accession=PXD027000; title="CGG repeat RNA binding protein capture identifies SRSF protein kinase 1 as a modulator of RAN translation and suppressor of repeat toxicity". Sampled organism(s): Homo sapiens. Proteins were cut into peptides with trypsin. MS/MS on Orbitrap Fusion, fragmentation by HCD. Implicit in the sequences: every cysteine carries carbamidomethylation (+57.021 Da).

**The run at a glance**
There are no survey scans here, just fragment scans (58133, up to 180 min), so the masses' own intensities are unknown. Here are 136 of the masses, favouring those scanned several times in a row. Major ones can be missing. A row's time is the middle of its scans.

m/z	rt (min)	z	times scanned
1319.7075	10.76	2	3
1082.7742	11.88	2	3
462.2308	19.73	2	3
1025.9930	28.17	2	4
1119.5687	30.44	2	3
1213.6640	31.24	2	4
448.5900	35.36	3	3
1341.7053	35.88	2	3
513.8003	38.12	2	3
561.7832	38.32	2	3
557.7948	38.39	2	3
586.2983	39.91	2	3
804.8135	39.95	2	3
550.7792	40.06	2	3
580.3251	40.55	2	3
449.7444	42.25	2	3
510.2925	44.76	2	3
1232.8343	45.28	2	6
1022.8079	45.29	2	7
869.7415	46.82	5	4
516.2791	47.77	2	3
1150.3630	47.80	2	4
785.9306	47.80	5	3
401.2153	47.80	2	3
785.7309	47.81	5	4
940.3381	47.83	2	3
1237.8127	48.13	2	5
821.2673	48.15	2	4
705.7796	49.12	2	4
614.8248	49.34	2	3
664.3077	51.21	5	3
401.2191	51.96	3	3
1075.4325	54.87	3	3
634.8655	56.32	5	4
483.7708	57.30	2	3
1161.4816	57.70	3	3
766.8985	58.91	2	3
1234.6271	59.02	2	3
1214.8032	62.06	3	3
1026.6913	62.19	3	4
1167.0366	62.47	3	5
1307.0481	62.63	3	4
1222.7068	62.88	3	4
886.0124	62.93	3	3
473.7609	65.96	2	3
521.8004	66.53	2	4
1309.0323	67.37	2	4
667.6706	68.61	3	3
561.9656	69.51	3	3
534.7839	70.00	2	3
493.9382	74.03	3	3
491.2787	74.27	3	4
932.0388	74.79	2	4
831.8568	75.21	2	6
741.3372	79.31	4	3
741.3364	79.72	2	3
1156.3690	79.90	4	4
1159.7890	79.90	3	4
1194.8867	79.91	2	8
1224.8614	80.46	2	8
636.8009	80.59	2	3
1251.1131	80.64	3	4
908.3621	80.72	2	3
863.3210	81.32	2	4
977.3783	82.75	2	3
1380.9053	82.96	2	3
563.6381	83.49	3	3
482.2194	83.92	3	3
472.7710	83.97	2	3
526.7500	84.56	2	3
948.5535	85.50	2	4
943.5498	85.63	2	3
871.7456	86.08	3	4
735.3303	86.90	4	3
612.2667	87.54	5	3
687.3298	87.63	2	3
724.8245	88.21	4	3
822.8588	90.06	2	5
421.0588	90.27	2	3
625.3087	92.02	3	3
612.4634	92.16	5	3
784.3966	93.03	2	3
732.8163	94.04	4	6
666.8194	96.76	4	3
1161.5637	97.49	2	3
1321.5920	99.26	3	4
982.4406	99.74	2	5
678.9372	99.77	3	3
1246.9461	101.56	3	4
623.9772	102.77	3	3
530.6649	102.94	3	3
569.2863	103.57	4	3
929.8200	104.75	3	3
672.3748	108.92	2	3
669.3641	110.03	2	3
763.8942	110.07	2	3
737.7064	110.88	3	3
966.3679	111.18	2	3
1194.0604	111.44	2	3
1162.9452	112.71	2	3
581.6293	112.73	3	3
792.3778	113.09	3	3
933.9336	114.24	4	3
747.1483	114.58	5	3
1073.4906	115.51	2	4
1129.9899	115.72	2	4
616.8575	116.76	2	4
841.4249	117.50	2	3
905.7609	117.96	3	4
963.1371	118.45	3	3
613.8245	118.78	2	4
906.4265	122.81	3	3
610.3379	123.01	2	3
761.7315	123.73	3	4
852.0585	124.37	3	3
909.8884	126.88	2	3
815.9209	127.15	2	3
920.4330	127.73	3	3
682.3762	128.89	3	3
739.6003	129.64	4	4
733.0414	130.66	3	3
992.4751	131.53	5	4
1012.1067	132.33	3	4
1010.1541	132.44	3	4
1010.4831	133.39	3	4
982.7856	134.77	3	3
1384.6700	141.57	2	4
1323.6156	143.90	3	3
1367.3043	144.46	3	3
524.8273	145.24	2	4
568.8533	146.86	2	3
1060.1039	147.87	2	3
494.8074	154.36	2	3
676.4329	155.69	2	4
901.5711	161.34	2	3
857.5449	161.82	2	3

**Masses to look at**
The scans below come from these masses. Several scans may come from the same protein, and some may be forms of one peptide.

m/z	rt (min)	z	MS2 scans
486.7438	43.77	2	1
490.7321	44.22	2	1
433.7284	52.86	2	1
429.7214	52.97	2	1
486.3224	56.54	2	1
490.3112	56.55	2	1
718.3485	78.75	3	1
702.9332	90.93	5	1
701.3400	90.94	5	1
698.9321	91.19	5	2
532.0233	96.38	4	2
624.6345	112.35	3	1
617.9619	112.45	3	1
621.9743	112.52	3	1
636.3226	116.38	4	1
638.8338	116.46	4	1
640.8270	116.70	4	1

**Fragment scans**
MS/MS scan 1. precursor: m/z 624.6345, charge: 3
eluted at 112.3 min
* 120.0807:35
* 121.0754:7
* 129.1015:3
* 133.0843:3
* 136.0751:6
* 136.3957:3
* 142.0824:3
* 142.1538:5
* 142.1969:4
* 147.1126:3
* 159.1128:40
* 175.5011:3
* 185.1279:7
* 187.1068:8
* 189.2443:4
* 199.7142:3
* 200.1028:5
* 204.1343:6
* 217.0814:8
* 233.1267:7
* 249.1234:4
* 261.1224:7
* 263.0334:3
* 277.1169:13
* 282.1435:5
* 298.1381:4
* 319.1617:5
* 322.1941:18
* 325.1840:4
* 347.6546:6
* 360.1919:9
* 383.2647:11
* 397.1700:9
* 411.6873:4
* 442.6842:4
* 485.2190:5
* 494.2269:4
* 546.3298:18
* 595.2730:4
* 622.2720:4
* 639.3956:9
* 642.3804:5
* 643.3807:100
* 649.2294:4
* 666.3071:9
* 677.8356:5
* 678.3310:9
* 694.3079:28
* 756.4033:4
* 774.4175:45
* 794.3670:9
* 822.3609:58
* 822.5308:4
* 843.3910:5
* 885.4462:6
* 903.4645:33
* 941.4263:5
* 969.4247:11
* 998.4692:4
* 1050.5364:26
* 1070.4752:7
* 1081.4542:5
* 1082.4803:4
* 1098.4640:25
Marked peaks: Imm-F = 120.0807, Imm-Y = 136.0751, y1 = 185.1279, AQ internal = 200.1028, PY-CO internal = 233.1267, FE-CO internal = 249.1234, PY internal = 261.1224, FE internal = 277.1169, b2 = 282.1435, PEA internal = 298.1381, y5^2 = 322.1941, b6^2 = 347.6546, PYV internal = 360.1919, y3 = 383.2647, b3 = 397.1700, b7^2 = 411.6873, b8^2 = 485.2190, b4 = 494.2269, y4 = 546.3298, y5 = 643.3807, a6 = 666.3071, b6 = 694.3079, y6 = 774.4175, a7 = 794.3670, b7 = 822.3609, y7-H2O = 885.4462, y7 = 903.4645, b8 = 969.4247, y8 = 1050.5364, a9 = 1070.4752, b9-NH3 = 1081.4542, b9 = 1098.4640
Match: DR(+10)DPEAQFEMPYVVR(+10)
Chance of being right: 0.99
From: Protein arginine N-methyltransferase 5 (PRMT5, O14744)

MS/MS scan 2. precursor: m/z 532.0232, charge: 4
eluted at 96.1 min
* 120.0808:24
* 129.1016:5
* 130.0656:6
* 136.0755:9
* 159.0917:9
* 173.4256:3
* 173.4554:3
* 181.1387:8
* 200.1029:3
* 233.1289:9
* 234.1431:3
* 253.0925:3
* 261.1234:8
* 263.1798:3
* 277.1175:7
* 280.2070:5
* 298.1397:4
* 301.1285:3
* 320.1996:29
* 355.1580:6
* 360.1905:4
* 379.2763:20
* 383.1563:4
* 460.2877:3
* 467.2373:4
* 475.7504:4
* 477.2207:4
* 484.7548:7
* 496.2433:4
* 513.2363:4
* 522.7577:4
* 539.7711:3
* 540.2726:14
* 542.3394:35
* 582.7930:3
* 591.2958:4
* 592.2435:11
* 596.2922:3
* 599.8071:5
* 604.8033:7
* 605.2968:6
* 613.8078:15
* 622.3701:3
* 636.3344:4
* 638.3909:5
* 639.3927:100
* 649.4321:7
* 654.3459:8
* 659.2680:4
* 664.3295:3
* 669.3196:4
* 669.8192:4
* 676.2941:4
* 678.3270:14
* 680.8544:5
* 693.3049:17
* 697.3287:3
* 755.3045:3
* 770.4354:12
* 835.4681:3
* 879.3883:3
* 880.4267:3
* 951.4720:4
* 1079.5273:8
Marked peaks: Imm-F = 120.0808, Imm-Y = 136.0755, y1 = 181.1387, AQ internal = 200.1029, PY-CO internal = 233.1289, PY internal = 261.1234, y2-NH3 = 263.1798, FE internal = 277.1175, y2 = 280.2070, PEA internal = 298.1397, y5^2 = 320.1996, PYV internal = 360.1905, y3 = 379.2763, b8-H2O^2 = 467.2373, b9^2 = 540.2726, y4 = 542.3394, b10-H2O^2 = 604.8033, b10-NH3^2 = 605.2968, b10^2 = 613.8078, y5-NH3 = 622.3701, b5-H2O = 636.3344, y5 = 639.3927, b5 = 654.3459, b11-H2O^2 = 669.3196, b11-NH3^2 = 669.8192, b11^2 = 678.3270, y6 = 770.4354, b8 = 951.4720, b9 = 1079.5273
Match: EK(+4)DR(+6)DPEAQFEMPYVVR(+6)
Chance of being right: 0.99
From: Protein arginine N-methyltransferase 5 (PRMT5, O14744)

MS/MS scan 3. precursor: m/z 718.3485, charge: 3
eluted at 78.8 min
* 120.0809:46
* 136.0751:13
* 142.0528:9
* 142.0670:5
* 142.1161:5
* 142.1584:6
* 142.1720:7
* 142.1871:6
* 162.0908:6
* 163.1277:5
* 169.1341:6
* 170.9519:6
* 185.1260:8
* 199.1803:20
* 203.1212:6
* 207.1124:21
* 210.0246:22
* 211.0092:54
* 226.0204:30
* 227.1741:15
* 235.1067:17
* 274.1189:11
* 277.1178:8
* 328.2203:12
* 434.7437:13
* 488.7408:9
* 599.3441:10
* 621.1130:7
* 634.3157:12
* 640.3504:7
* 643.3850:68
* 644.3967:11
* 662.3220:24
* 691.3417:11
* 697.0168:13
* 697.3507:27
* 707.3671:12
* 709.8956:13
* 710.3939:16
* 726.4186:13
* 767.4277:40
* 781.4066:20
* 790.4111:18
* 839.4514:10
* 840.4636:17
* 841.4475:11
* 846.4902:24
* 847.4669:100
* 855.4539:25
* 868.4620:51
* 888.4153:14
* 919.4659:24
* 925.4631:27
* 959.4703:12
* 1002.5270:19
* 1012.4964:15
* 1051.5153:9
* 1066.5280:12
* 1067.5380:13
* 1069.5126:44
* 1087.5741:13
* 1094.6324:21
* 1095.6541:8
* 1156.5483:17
Marked peaks: Imm-F = 120.0809, Imm-Y = 136.0751, y1 = 185.1260, y5 = 643.3850, b5 = 662.3220, p-CH4SO^3 = 697.0168, p-CH4SO^3 13C = 697.3507, y6-CH4SO = 726.4186, y6 = 790.4111, y7-CH4SO = 855.4539, b7 = 888.4153, y7 = 919.4659, b8 = 959.4703, y8-CH4SO = 1002.5270, y16^2 = 1012.4964, y8 = 1066.5280, y8 13C = 1067.5380, b9-H2O = 1069.5126
Match: EK(+8)DR(+10)DPEAQFEM(ox)PYVVR(+10)
Chance of being right: 0.99
From: Protein arginine N-methyltransferase 5 (PRMT5, O14744)

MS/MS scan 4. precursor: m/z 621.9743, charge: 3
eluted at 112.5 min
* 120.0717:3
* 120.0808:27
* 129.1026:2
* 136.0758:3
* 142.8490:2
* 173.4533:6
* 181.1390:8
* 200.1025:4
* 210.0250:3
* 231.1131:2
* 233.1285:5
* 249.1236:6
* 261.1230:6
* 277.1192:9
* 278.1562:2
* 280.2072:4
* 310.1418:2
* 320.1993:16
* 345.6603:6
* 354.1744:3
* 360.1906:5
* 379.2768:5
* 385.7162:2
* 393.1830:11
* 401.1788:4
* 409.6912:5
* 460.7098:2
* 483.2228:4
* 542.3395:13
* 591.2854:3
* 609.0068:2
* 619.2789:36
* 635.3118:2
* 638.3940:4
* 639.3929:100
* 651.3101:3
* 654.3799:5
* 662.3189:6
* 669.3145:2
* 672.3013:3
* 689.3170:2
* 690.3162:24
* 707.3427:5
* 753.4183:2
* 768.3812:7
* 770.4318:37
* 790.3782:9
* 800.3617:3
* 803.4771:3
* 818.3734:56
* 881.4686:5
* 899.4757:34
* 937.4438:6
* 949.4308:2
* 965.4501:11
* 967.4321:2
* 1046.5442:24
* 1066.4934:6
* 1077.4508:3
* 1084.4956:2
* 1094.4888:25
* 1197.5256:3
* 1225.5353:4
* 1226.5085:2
Compared with scan 2, the neutral mass is about 261.16 Da lighter. The peaks in common include scan 2's y1, y2, y3, y4, y5, y5^2 and y6. Shifted by that mass, divided by the ion's charge: scan 2's b5 to 393.1830 (b3 here), b8 to 690.3162 (b6 here), b9 to 818.3734 (b7 here), b9^2 to 409.6912 (b7^2 here), b10^2 to 483.2228 (b8^2 here).
Marked peaks: Imm-F = 120.0808, Imm-Y = 136.0758, y1 = 181.1390, AQ internal = 200.1025, PY-CO internal = 233.1285, FE-CO internal = 249.1236, PY internal = 261.1230, FE internal = 277.1192, b2 = 278.1562, y2 = 280.2072, b5^2 = 310.1418, y5^2 = 320.1993, b6^2 = 345.6603, PYV internal = 360.1906, y3 = 379.2768, y6^2 = 385.7162, b3 = 393.1830, b7-NH3^2 = 401.1788, b7^2 = 409.6912, b8^2 = 483.2228, y4 = 542.3395, a5 = 591.2854, b5 = 619.2789, y5 = 639.3929, a6 = 662.3189, b6-H2O = 672.3013, b6 = 690.3162, y6 = 770.4318, a7 = 790.3782, b7-H2O = 800.3617, b7 = 818.3734, y7-H2O = 881.4686, y7 = 899.4757, a8 = 937.4438, b8 = 965.4501, y8 = 1046.5442, a9 = 1066.4934, b9-NH3 = 1077.4508, b9 = 1094.4888, a10 = 1197.5256, b10 = 1225.5353
Match: DR(+6)DPEAQFEMPYVVR(+6)
Chance of being right: 0.99
From: Protein arginine N-methyltransferase 5 (PRMT5, O14744)

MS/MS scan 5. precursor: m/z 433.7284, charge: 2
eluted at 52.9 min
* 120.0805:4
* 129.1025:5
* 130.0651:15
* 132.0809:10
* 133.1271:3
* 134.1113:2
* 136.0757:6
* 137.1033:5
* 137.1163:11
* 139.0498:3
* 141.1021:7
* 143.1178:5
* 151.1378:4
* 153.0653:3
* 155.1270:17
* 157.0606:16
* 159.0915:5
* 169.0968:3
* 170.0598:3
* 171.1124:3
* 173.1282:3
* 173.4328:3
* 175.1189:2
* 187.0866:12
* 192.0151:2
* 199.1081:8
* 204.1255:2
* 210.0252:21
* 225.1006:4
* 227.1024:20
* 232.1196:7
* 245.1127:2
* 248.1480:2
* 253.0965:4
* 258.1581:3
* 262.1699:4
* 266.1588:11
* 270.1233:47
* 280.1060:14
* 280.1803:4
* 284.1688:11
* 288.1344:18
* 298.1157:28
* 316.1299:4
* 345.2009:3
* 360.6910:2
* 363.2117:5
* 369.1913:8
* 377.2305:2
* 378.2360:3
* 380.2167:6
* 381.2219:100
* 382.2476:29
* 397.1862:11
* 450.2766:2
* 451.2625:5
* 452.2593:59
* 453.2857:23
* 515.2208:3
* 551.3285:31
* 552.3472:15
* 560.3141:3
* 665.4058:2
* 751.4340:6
Marked peaks: y1-H2O = 137.1163, AP-CO internal = 141.1021, VA-CO internal = 143.1178, y1 = 155.1270, Imm-W = 159.0915, AP internal = 169.0968, VA internal = 171.1124, PE-CO internal = 199.1081, PE internal = 227.1024, y2-H2O = 266.1588, y2 = 284.1688, a2 = 288.1344, b2-H2O = 298.1157, b2 = 316.1299, y6-NH3^2 = 360.6910, y3-H2O = 363.2117, y3 = 381.2219, b3-H2O = 397.1862, y4 = 452.2593, y5 = 551.3285
Match: EWVAPEK(+8)
Chance of being right: 0.99
From: Protein arginine N-methyltransferase 5 (PRMT5, O14744)

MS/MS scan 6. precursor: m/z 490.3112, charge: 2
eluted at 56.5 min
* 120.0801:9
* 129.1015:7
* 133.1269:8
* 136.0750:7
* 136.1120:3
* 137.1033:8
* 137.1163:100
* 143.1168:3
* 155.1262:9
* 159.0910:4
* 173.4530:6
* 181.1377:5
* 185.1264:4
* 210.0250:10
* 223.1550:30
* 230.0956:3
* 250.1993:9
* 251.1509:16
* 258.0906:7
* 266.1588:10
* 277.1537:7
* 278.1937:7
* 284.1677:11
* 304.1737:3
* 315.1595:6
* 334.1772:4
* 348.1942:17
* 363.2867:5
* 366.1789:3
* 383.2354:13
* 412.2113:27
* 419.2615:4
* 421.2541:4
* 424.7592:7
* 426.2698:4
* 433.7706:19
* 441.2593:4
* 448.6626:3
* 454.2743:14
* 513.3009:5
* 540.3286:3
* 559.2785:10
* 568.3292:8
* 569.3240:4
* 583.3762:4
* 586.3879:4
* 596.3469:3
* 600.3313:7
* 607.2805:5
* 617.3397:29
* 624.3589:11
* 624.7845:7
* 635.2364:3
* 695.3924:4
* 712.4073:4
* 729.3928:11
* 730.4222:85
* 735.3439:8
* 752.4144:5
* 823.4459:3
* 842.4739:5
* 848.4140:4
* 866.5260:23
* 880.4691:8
Marked peaks: Imm-Y = 136.0750, y1-H2O = 137.1163, y1 = 155.1262, b2 = 250.1993, y2-H2O = 266.1588, y2 = 284.1677, YAV internal = 334.1772, b3 = 363.2867, y3 = 383.2354, y7-H2O^2 = 424.7592, y7^2 = 433.7706, y4 = 454.2743, y5 = 617.3397, y6-H2O = 712.4073, y6 = 730.4222, y7 = 866.5260
Match: IK(+8)LYAVEK(+8)
Chance of being right: 0.99
From: Protein arginine N-methyltransferase 5 (PRMT5, O14744)

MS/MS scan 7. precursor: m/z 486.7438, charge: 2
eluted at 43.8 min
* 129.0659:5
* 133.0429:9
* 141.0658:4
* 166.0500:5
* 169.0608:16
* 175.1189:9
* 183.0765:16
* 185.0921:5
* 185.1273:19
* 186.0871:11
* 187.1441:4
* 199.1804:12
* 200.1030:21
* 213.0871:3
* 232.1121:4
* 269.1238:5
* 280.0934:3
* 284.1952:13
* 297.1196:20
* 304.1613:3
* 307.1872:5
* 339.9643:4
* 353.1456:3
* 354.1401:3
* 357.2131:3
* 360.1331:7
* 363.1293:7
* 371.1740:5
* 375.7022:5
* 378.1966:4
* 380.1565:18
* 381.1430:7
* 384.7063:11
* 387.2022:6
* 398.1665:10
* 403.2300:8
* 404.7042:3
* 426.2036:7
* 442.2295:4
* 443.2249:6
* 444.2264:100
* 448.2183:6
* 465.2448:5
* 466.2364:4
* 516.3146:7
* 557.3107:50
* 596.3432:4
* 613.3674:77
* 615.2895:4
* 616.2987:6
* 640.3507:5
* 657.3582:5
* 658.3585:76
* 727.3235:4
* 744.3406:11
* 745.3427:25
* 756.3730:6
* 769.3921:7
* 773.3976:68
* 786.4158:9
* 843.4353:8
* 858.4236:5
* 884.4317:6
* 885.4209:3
Marked peaks: Imm-C(cam) = 133.0429, b2-H2O = 169.0608, y1 = 185.1273, GQ internal = 186.0871, y2 = 284.1952, b3-H2O = 297.1196, y6-H2O^2 = 384.7063, b4-H2O = 398.1665, y3 = 444.2264, y4 = 557.3107, y5-H2O = 640.3507, y5 = 658.3585, y6-NH3 = 769.3921, y6 = 786.4158, y7 = 843.4353
Match: EGQTICVR(+10)
Chance of being right: 0.99
From: Protein arginine N-methyltransferase 5 (PRMT5, O14744)

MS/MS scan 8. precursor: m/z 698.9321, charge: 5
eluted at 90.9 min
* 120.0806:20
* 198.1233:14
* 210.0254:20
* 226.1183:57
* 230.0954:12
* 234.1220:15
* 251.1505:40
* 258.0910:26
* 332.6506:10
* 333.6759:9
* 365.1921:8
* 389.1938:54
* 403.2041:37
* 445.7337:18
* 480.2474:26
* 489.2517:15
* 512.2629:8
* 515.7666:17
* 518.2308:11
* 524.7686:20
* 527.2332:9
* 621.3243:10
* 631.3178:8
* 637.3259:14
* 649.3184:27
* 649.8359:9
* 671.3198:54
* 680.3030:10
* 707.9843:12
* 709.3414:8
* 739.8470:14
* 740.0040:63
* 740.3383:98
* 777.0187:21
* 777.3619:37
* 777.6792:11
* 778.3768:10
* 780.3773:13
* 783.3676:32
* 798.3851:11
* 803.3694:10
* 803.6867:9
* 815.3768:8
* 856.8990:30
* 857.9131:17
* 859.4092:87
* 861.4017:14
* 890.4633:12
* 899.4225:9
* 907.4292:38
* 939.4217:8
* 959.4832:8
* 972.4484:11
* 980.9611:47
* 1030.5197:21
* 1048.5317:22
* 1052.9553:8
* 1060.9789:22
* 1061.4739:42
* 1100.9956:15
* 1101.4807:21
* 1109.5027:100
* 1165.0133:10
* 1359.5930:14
Marked peaks: Imm-F = 120.0806, PQ-CO internal = 198.1233, PQ internal = 226.1183, PC-CO internal = 230.0954, b2 = 251.1505, PC internal = 258.0910, b3 = 365.1921, b6^2 = 389.1938, y3 = 403.2041, b7^2 = 445.7337, b8-H2O^2 = 480.2474, b8^2 = 489.2517, b4 = 512.2629, b9-H2O^2 = 515.7666, y4 = 518.2308, b9^2 = 524.7686, NFHQ internal = 527.2332, a5 = 621.3243, y5 = 631.3178, b11^2 = 637.3259, b5 = 649.3184, y11^2 = 671.3198, y12^2 = 739.8470, y18^3 = 740.0040, y18^3 13C = 740.3383, y13^2 = 783.3676, y14^2 = 856.8990, y7 = 859.4092, b7 = 890.4633, y15^2 = 907.4292, b8-H2O = 959.4832, y16-NH3^2 = 972.4484, y16^2 = 980.9611, b9-H2O = 1030.5197, b9 = 1048.5317, y17^2 = 1060.9789, y17^2 13C = 1061.4739, y18-NH3^2 = 1100.9956, y18^2 = 1109.5027, y19-NH3^2 = 1165.0133
Match: LHNFHQLSAPQPCFTFSHPNRDPMIDNNR
Chance of being right: 0.99
From: Protein arginine N-methyltransferase 5 (PRMT5, O14744)

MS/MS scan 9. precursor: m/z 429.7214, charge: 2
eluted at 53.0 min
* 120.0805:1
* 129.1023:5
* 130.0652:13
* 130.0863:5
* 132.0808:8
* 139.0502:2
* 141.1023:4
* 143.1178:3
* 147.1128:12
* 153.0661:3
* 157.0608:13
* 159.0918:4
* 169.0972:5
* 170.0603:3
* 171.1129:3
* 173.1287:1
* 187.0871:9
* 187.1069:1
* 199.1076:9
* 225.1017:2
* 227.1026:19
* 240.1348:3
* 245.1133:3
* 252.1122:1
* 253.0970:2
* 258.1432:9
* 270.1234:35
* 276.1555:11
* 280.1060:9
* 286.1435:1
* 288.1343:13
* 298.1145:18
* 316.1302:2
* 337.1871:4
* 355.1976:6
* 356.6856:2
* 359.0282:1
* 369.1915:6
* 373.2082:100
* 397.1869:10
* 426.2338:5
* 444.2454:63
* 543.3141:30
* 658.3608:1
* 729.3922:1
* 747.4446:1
Relative to scan 5, this peptide measures about 8.01 Da lighter. Recurring here: scan 5's b2. Moved by the same mass: scan 5's y1 to 147.1128, y2 to 276.1555, y3 to 373.2082, y4 to 444.2454, y5 to 543.3141.
Marked peaks: y1-H2O = 129.1023, y1-NH3 = 130.0863, AP-CO internal = 141.1023, VA-CO internal = 143.1178, y1 = 147.1128, Imm-W = 159.0918, AP internal = 169.0972, VA internal = 171.1129, PE-CO internal = 199.1076, PE internal = 227.1026, y2-H2O = 258.1432, y2 = 276.1555, a2 = 288.1343, b2 = 316.1302, y3-H2O = 355.1976, y6-NH3^2 = 356.6856, y3 = 373.2082, b3-H2O = 397.1869, y4-H2O = 426.2338, y4 = 444.2454, y5 = 543.3141, y6 = 729.3922
Match: EWVAPEK
Chance of being right: 0.99
From: Protein arginine N-methyltransferase 5 (PRMT5, O14744)

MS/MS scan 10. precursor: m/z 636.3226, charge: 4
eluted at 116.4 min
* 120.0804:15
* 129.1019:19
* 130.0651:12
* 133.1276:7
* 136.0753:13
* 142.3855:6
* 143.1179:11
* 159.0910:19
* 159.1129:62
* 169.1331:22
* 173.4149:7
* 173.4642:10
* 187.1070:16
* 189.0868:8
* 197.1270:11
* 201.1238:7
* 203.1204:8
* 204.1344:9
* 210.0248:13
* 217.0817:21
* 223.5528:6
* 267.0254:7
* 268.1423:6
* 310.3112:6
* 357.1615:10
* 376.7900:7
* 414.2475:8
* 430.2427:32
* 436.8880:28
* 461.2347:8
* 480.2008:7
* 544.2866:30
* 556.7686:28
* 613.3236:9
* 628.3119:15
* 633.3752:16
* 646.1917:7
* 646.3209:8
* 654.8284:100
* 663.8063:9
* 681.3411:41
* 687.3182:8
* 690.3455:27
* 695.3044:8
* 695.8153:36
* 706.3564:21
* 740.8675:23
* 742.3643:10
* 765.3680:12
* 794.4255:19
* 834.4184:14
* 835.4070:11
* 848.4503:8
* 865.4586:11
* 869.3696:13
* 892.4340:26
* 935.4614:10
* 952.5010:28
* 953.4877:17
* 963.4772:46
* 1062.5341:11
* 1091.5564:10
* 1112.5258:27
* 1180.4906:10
Marked peaks: Imm-Y = 136.0753, Imm-W = 159.0910, PV-CO internal = 169.1331, PV internal = 197.1270, VT internal = 201.1238, PVC internal = 357.1615, b3 = 414.2475, y4 = 430.2427, y12^3 = 436.8880, y5 = 544.2866, y10^2 = 556.7686, PVCSAI internal = 628.3119, y12-NH3^2 = 646.3209, y12^2 = 654.8284, y6 = 681.3411, y13^2 = 690.3455, b5 = 706.3564, y14^2 = 740.8675, y7 = 794.4255, y8-NH3 = 848.4503, y8 = 865.4586, b6 = 892.4340, y9-NH3 = 935.4614, y9 = 952.5010, b7 = 963.4772, b8 = 1062.5341, y10 = 1112.5258
Match: KVWYEWAVTAPVCSAIHNPTGR
Chance of being right: 0.99
From: Protein arginine N-methyltransferase 5 (PRMT5, O14744)

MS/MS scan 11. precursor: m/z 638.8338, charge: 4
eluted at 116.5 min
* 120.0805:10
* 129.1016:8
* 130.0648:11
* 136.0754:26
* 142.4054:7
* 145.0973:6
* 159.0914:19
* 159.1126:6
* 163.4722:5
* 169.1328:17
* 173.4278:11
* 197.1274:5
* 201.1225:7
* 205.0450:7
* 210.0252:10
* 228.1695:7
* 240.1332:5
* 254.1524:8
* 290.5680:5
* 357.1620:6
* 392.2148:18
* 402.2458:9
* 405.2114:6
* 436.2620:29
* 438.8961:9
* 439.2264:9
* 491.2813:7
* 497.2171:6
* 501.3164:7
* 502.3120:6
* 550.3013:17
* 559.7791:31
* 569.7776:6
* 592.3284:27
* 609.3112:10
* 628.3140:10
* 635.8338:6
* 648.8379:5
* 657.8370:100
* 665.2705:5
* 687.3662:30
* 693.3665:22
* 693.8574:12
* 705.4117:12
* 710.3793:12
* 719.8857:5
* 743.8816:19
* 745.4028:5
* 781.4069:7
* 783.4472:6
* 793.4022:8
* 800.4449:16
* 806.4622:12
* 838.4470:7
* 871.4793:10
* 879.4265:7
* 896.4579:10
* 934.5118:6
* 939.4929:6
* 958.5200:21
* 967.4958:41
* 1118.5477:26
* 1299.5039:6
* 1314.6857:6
Marked peaks: Imm-Y = 136.0754, Imm-W = 159.0914, PV-CO internal = 169.1328, PV internal = 197.1274, VT internal = 201.1225, PVC internal = 357.1620, y7-NH3^2 = 392.2148, y4 = 436.2620, y12^3 = 438.8961, y12^3 13C = 439.2264, y5 = 550.3013, y10^2 = 559.7791, y11^2 = 609.3112, PVCSAI internal = 628.3140, y12-H2O^2 = 648.8379, y12^2 = 657.8370, WYEW internal = 665.2705, y6 = 687.3662, y13^2 = 693.3665, b5 = 710.3793, y14^2 = 743.8816, y15^2 = 793.4022, y7 = 800.4449, y8 = 871.4793, b6-NH3 = 879.4265, b6 = 896.4579, y9 = 958.5200, b7 = 967.4958, y10 = 1118.5477, y12 = 1314.6857
Match: K(+4)VWYEWAVTAPVCSAIHNPTGR(+6)
Chance of being right: 0.99
From: Protein arginine N-methyltransferase 5 (PRMT5, O14744)

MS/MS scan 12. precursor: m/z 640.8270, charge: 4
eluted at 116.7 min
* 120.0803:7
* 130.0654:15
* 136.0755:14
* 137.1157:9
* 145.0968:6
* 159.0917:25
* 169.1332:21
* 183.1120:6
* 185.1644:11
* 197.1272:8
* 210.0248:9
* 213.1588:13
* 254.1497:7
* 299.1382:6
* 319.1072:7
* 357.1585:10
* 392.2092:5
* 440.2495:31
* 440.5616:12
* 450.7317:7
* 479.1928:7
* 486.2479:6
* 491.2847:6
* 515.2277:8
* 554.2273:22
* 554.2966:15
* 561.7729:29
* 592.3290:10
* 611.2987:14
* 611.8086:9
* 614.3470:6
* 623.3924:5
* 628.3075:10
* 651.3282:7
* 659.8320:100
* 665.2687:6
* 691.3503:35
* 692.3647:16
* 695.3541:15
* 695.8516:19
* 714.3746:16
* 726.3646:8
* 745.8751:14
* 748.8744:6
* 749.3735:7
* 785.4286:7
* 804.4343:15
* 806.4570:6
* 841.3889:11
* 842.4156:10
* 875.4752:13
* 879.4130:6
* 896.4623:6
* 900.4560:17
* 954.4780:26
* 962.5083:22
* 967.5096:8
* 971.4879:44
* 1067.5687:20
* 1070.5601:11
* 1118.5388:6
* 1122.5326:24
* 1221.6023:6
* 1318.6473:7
Marked peaks: Imm-Y = 136.0755, Imm-W = 159.0917, PV-CO internal = 169.1332, PV internal = 197.1272, CSA internal = 319.1072, PVC internal = 357.1585, y4 = 440.2495, b6^2 = 450.7317, WYE internal = 479.1928, b7^2 = 486.2479, PVCSA internal = 515.2277, y5 = 554.2966, y10^2 = 561.7729, y11^2 = 611.2987, y12-NH3^2 = 651.3282, y12^2 = 659.8320, WYEW internal = 665.2687, y6 = 691.3503, y13^2 = 695.3541, y13^2 13C = 695.8516, b5 = 714.3746, y14^2 = 745.8751, y7 = 804.4343, y8 = 875.4752, b6 = 900.4560, b7-NH3 = 954.4780, y9 = 962.5083, b7 = 971.4879, b8 = 1070.5601, y10 = 1122.5326, y11 = 1221.6023, y12 = 1318.6473
Match: K(+8)VWYEWAVTAPVCSAIHNPTGR(+10)
Chance of being right: 0.99
From: Protein arginine N-methyltransferase 5 (PRMT5, O14744)

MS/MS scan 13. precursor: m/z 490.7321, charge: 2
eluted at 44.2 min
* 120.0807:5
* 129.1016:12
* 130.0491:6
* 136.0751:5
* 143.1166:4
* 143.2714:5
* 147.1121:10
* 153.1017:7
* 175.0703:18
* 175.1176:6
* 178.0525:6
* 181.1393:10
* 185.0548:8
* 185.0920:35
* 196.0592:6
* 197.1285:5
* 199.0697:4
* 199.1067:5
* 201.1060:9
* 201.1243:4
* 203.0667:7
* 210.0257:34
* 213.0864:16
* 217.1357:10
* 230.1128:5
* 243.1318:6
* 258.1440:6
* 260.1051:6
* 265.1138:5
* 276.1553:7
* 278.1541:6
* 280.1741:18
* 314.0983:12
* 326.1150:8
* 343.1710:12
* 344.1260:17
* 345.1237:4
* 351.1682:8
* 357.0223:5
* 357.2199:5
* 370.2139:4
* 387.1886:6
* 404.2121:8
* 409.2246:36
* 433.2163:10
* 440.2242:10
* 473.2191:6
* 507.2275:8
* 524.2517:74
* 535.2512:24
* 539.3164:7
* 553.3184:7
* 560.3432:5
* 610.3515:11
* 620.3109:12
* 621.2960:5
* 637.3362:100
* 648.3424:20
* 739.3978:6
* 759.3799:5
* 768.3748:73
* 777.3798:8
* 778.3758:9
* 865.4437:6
Marked peaks: y1 = 181.1393, a2 = 185.0920, b2 = 213.0864, y2-NH3 = 278.1541, b3-H2O = 326.1150, b3 = 344.1260, y3 = 409.2246, y7^2 = 433.2163, y4-NH3 = 507.2275, y4 = 524.2517, y5-NH3 = 620.3109, y5 = 637.3362, y6 = 768.3748
Match: DPMIDNNR(+6)
Chance of being right: 0.99
From: Protein arginine N-methyltransferase 5 (PRMT5, O14744)

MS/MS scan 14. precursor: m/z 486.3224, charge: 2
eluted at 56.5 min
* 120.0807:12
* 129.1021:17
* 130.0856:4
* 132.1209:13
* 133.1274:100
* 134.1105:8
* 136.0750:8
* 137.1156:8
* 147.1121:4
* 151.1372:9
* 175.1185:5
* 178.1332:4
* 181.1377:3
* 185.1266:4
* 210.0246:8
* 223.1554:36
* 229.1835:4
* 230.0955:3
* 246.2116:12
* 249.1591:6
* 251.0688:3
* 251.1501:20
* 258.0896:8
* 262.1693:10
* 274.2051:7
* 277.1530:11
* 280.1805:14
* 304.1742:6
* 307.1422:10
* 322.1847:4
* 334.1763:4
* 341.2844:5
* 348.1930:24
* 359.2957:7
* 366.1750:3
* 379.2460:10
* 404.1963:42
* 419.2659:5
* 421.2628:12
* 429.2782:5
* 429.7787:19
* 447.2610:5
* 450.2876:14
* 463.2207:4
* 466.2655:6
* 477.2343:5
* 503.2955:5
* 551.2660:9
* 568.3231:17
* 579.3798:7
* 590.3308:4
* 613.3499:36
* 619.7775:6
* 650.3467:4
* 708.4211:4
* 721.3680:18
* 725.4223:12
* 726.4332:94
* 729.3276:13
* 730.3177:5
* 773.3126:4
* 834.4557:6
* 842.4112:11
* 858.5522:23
Marked peaks: y1-H2O = 133.1274, y1-NH3 = 134.1105, Imm-Y = 136.0750, y1 = 151.1372, b2-NH3 = 229.1835, b2 = 246.2116, y2-H2O = 262.1693, y2 = 280.1805, YAV internal = 334.1763, b3-H2O = 341.2844, LYA internal = 348.1930, b3 = 359.2957, y3 = 379.2460, y7-NH3^2 = 421.2628, y7^2 = 429.7787, LYAV internal = 447.2610, y4 = 450.2876, YAVE internal = 463.2207, y5 = 613.3499, y6-H2O = 708.4211, y6 = 726.4332, y7 = 858.5522
Match: IK(+4)LYAVEK(+4)
Chance of being right: 0.99
From: Protein arginine N-methyltransferase 5 (PRMT5, O14744)

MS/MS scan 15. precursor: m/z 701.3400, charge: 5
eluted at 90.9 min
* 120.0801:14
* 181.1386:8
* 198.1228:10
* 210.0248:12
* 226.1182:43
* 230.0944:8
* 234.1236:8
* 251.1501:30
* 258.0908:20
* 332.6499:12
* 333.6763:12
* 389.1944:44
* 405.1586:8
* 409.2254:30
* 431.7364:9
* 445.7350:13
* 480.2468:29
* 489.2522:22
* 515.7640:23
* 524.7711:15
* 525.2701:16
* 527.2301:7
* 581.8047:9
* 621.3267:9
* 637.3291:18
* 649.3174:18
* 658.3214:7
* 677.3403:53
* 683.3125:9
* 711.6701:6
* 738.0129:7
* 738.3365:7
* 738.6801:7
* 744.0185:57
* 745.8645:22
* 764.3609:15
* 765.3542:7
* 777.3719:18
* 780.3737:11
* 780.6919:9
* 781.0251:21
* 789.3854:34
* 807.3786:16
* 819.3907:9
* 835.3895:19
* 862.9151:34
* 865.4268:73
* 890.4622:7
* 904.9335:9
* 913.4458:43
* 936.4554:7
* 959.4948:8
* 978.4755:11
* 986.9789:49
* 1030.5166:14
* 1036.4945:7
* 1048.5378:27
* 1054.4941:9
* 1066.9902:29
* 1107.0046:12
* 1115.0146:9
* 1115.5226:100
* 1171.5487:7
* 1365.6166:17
Relative to scan 8, the neutral mass is about 12.04 Da heavier. Recurring here: that scan's b2, b5, b6^2, b7, b7^2, b8^2, b9 and b9^2. Shifted by that mass, divided by the ion's charge: that scan's y11^2 to 677.3403, y12^2 to 745.8645, y13^2 to 789.3854, y14^2 to 862.9151, y15^2 to 913.4458.
Marked peaks: Imm-F = 120.0801, y1 = 181.1386, PQ-CO internal = 198.1228, PQ internal = 226.1182, PC-CO internal = 230.0944, b2 = 251.1501, PC internal = 258.0908, b6^2 = 389.1944, PCF internal = 405.1586, y3 = 409.2254, b7^2 = 445.7350, b8-H2O^2 = 480.2468, b8^2 = 489.2522, b9-H2O^2 = 515.7640, b9^2 = 524.7711, b9^2 13C = 525.2701, a5 = 621.3267, y5 = 637.3291, b5 = 649.3174, y16^3 = 658.3214, y11^2 = 677.3403, y17^3 = 711.6701, y18^3 = 744.0185, y12^2 = 745.8645, b6 = 777.3719, y13-H2O^2 = 780.3737, y13^2 = 789.3854, y14^2 = 862.9151, y7 = 865.4268, b7 = 890.4622, y15-NH3^2 = 904.9335, y15^2 = 913.4458, b8-H2O = 959.4948, y16-NH3^2 = 978.4755, y16^2 = 986.9789, b9-H2O = 1030.5166, b9 = 1048.5378, y17^2 = 1066.9902, y18-NH3^2 = 1107.0046, b19-H2O^2 = 1115.0146, y18^2 = 1115.5226
Match: LHNFHQLSAPQPCFTFSHPNR(+6)DPMIDNNR(+6)
Chance of being right: 0.99
From: Protein arginine N-methyltransferase 5 (PRMT5, O14744)

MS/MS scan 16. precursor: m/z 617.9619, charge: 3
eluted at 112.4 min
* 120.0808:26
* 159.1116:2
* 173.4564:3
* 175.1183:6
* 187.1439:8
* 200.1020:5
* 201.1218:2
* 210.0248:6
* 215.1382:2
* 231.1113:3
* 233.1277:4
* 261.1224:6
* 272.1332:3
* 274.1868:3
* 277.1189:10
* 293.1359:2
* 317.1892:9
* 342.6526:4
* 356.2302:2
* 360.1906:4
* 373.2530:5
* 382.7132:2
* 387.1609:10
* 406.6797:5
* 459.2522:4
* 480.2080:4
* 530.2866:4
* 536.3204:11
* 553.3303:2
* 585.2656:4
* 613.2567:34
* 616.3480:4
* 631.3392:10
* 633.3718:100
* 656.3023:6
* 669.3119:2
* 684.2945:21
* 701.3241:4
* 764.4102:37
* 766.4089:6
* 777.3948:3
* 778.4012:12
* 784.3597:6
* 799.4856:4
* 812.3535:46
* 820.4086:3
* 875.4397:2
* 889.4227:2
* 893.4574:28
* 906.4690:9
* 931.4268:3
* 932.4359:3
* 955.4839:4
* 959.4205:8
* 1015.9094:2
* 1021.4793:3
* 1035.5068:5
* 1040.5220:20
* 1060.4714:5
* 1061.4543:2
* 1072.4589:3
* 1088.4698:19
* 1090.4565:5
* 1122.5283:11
Marked peaks: Imm-F = 120.0808, y1 = 175.1183, AQ internal = 200.1020, PY-CO internal = 233.1277, PY internal = 261.1224, b2 = 272.1332, y2 = 274.1868, FE internal = 277.1189, y5^2 = 317.1892, b6^2 = 342.6526, y3-NH3 = 356.2302, PYV internal = 360.1906, y3 = 373.2530, y6^2 = 382.7132, b3 = 387.1609, b7^2 = 406.6797, b8^2 = 480.2080, y4 = 536.3204, a5 = 585.2656, b5 = 613.2567, y5-NH3 = 616.3480, y5 = 633.3718, a6 = 656.3023, b6 = 684.2945, y6 = 764.4102, a7 = 784.3597, b7 = 812.3535, y7-H2O = 875.4397, y7 = 893.4574, a8 = 931.4268, a8 13C = 932.4359, b8 = 959.4205, y8 = 1040.5220, a9 = 1060.4714, b9 = 1088.4698
Match: DRDPEAQFEMPYVVR
Chance of being right: 0.99
From: Protein arginine N-methyltransferase 5 (PRMT5, O14744)

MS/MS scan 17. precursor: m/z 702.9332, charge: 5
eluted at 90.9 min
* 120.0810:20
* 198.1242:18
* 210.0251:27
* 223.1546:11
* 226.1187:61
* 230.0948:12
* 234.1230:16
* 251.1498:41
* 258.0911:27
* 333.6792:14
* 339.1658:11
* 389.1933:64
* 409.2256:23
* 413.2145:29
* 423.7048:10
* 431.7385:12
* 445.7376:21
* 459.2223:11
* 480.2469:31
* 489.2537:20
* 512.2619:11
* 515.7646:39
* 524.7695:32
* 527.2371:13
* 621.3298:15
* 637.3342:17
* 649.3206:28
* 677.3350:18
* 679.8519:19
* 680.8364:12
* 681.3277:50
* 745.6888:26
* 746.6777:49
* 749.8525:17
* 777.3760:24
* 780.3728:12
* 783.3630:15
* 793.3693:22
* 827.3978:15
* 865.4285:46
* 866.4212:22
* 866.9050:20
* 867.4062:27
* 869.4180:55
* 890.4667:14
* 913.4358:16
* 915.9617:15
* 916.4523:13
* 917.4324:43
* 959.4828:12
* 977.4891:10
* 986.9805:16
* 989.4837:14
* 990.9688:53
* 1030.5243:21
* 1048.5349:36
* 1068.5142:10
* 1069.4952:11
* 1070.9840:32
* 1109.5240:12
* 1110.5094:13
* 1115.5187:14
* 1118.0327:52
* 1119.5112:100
Compared with scan 8, the neutral mass is about 20.01 Da heavier. The peaks in common include scan 8's b5, b6^2, b7, b7^2, b8^2, b9, b9^2 and b11^2. Moved by the same mass, divided by the ion's charge: scan 8's y11^2 to 681.3277, y12^2 to 749.8525, y13^2 to 793.3693, y14^2 to 866.9050, y15^2 to 917.4324.
Marked peaks: Imm-F = 120.0810, PQ-CO internal = 198.1242, a2 = 223.1546, PQ internal = 226.1187, PC-CO internal = 230.0948, b2 = 251.1498, PC internal = 258.0911, b6^2 = 389.1933, y3 = 413.2145, b7^2 = 445.7376, b8-H2O^2 = 480.2469, b8^2 = 489.2537, b4 = 512.2619, b9-H2O^2 = 515.7646, b9^2 = 524.7695, NFHQ internal = 527.2371, a5 = 621.3298, b11^2 = 637.3342, b5 = 649.3206, b12-NH3^2 = 677.3350, y11^2 = 681.3277, y18^3 = 746.6777, y12^2 = 749.8525, b6 = 777.3760, y13^2 = 793.3693, y14^2 = 866.9050, y14^2 13C = 867.4062, y7 = 869.4180, b7 = 890.4667, y15^2 = 917.4324, b8-H2O = 959.4828, b8 = 977.4891, y16^2 = 990.9688, b9-H2O = 1030.5243, b9 = 1048.5349, y17^2 = 1070.9840, b28^3 = 1109.5240, y18-H2O^2 = 1110.5094, b19-NH3^2 = 1115.5187, y18^2 = 1119.5112
Match: LHNFHQLSAPQPCFTFSHPNR(+10)DPMIDNNR(+10)
Chance of being right: 0.99
From: Protein arginine N-methyltransferase 5 (PRMT5, O14744)

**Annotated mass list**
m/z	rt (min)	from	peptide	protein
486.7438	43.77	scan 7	EGQTICVR(+10)	PRMT5
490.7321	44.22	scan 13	DPMIDNNR(+6)	PRMT5
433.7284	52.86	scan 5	EWVAPEK(+8)	PRMT5
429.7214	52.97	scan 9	EWVAPEK	PRMT5
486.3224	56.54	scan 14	IK(+4)LYAVEK(+4)	PRMT5
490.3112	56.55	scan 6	IK(+8)LYAVEK(+8)	PRMT5
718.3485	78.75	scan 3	EK(+8)DR(+10)DPEAQFEM(ox)PYVVR(+10)	PRMT5
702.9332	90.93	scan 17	LHNFHQLSAPQPCFTFSHPNR(+10)DPMIDNNR(+10)	PRMT5
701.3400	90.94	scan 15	LHNFHQLSAPQPCFTFSHPNR(+6)DPMIDNNR(+6)	PRMT5
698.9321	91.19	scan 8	LHNFHQLSAPQPCFTFSHPNRDPMIDNNR	PRMT5
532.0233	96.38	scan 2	EK(+4)DR(+6)DPEAQFEMPYVVR(+6)	PRMT5
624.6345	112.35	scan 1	DR(+10)DPEAQFEMPYVVR(+10)	PRMT5
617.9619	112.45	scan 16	DRDPEAQFEMPYVVR	PRMT5
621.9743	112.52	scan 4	DR(+6)DPEAQFEMPYVVR(+6)	PRMT5
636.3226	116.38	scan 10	KVWYEWAVTAPVCSAIHNPTGR	PRMT5
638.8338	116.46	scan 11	K(+4)VWYEWAVTAPVCSAIHNPTGR(+6)	PRMT5
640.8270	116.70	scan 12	K(+8)VWYEWAVTAPVCSAIHNPTGR(+10)	PRMT5

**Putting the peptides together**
- Scans 1, 2, 3, 4, 5, 6, 7, 8, 9, 10, 11, 12, 13, 14, 15, 16 and 17: 8 peptides of Protein arginine N-methyltransferase 5 (PRMT5, O14744). These scans cover residues 386-393, 422-428, 489-534, 594-601 and 610-631 of its 637 residues.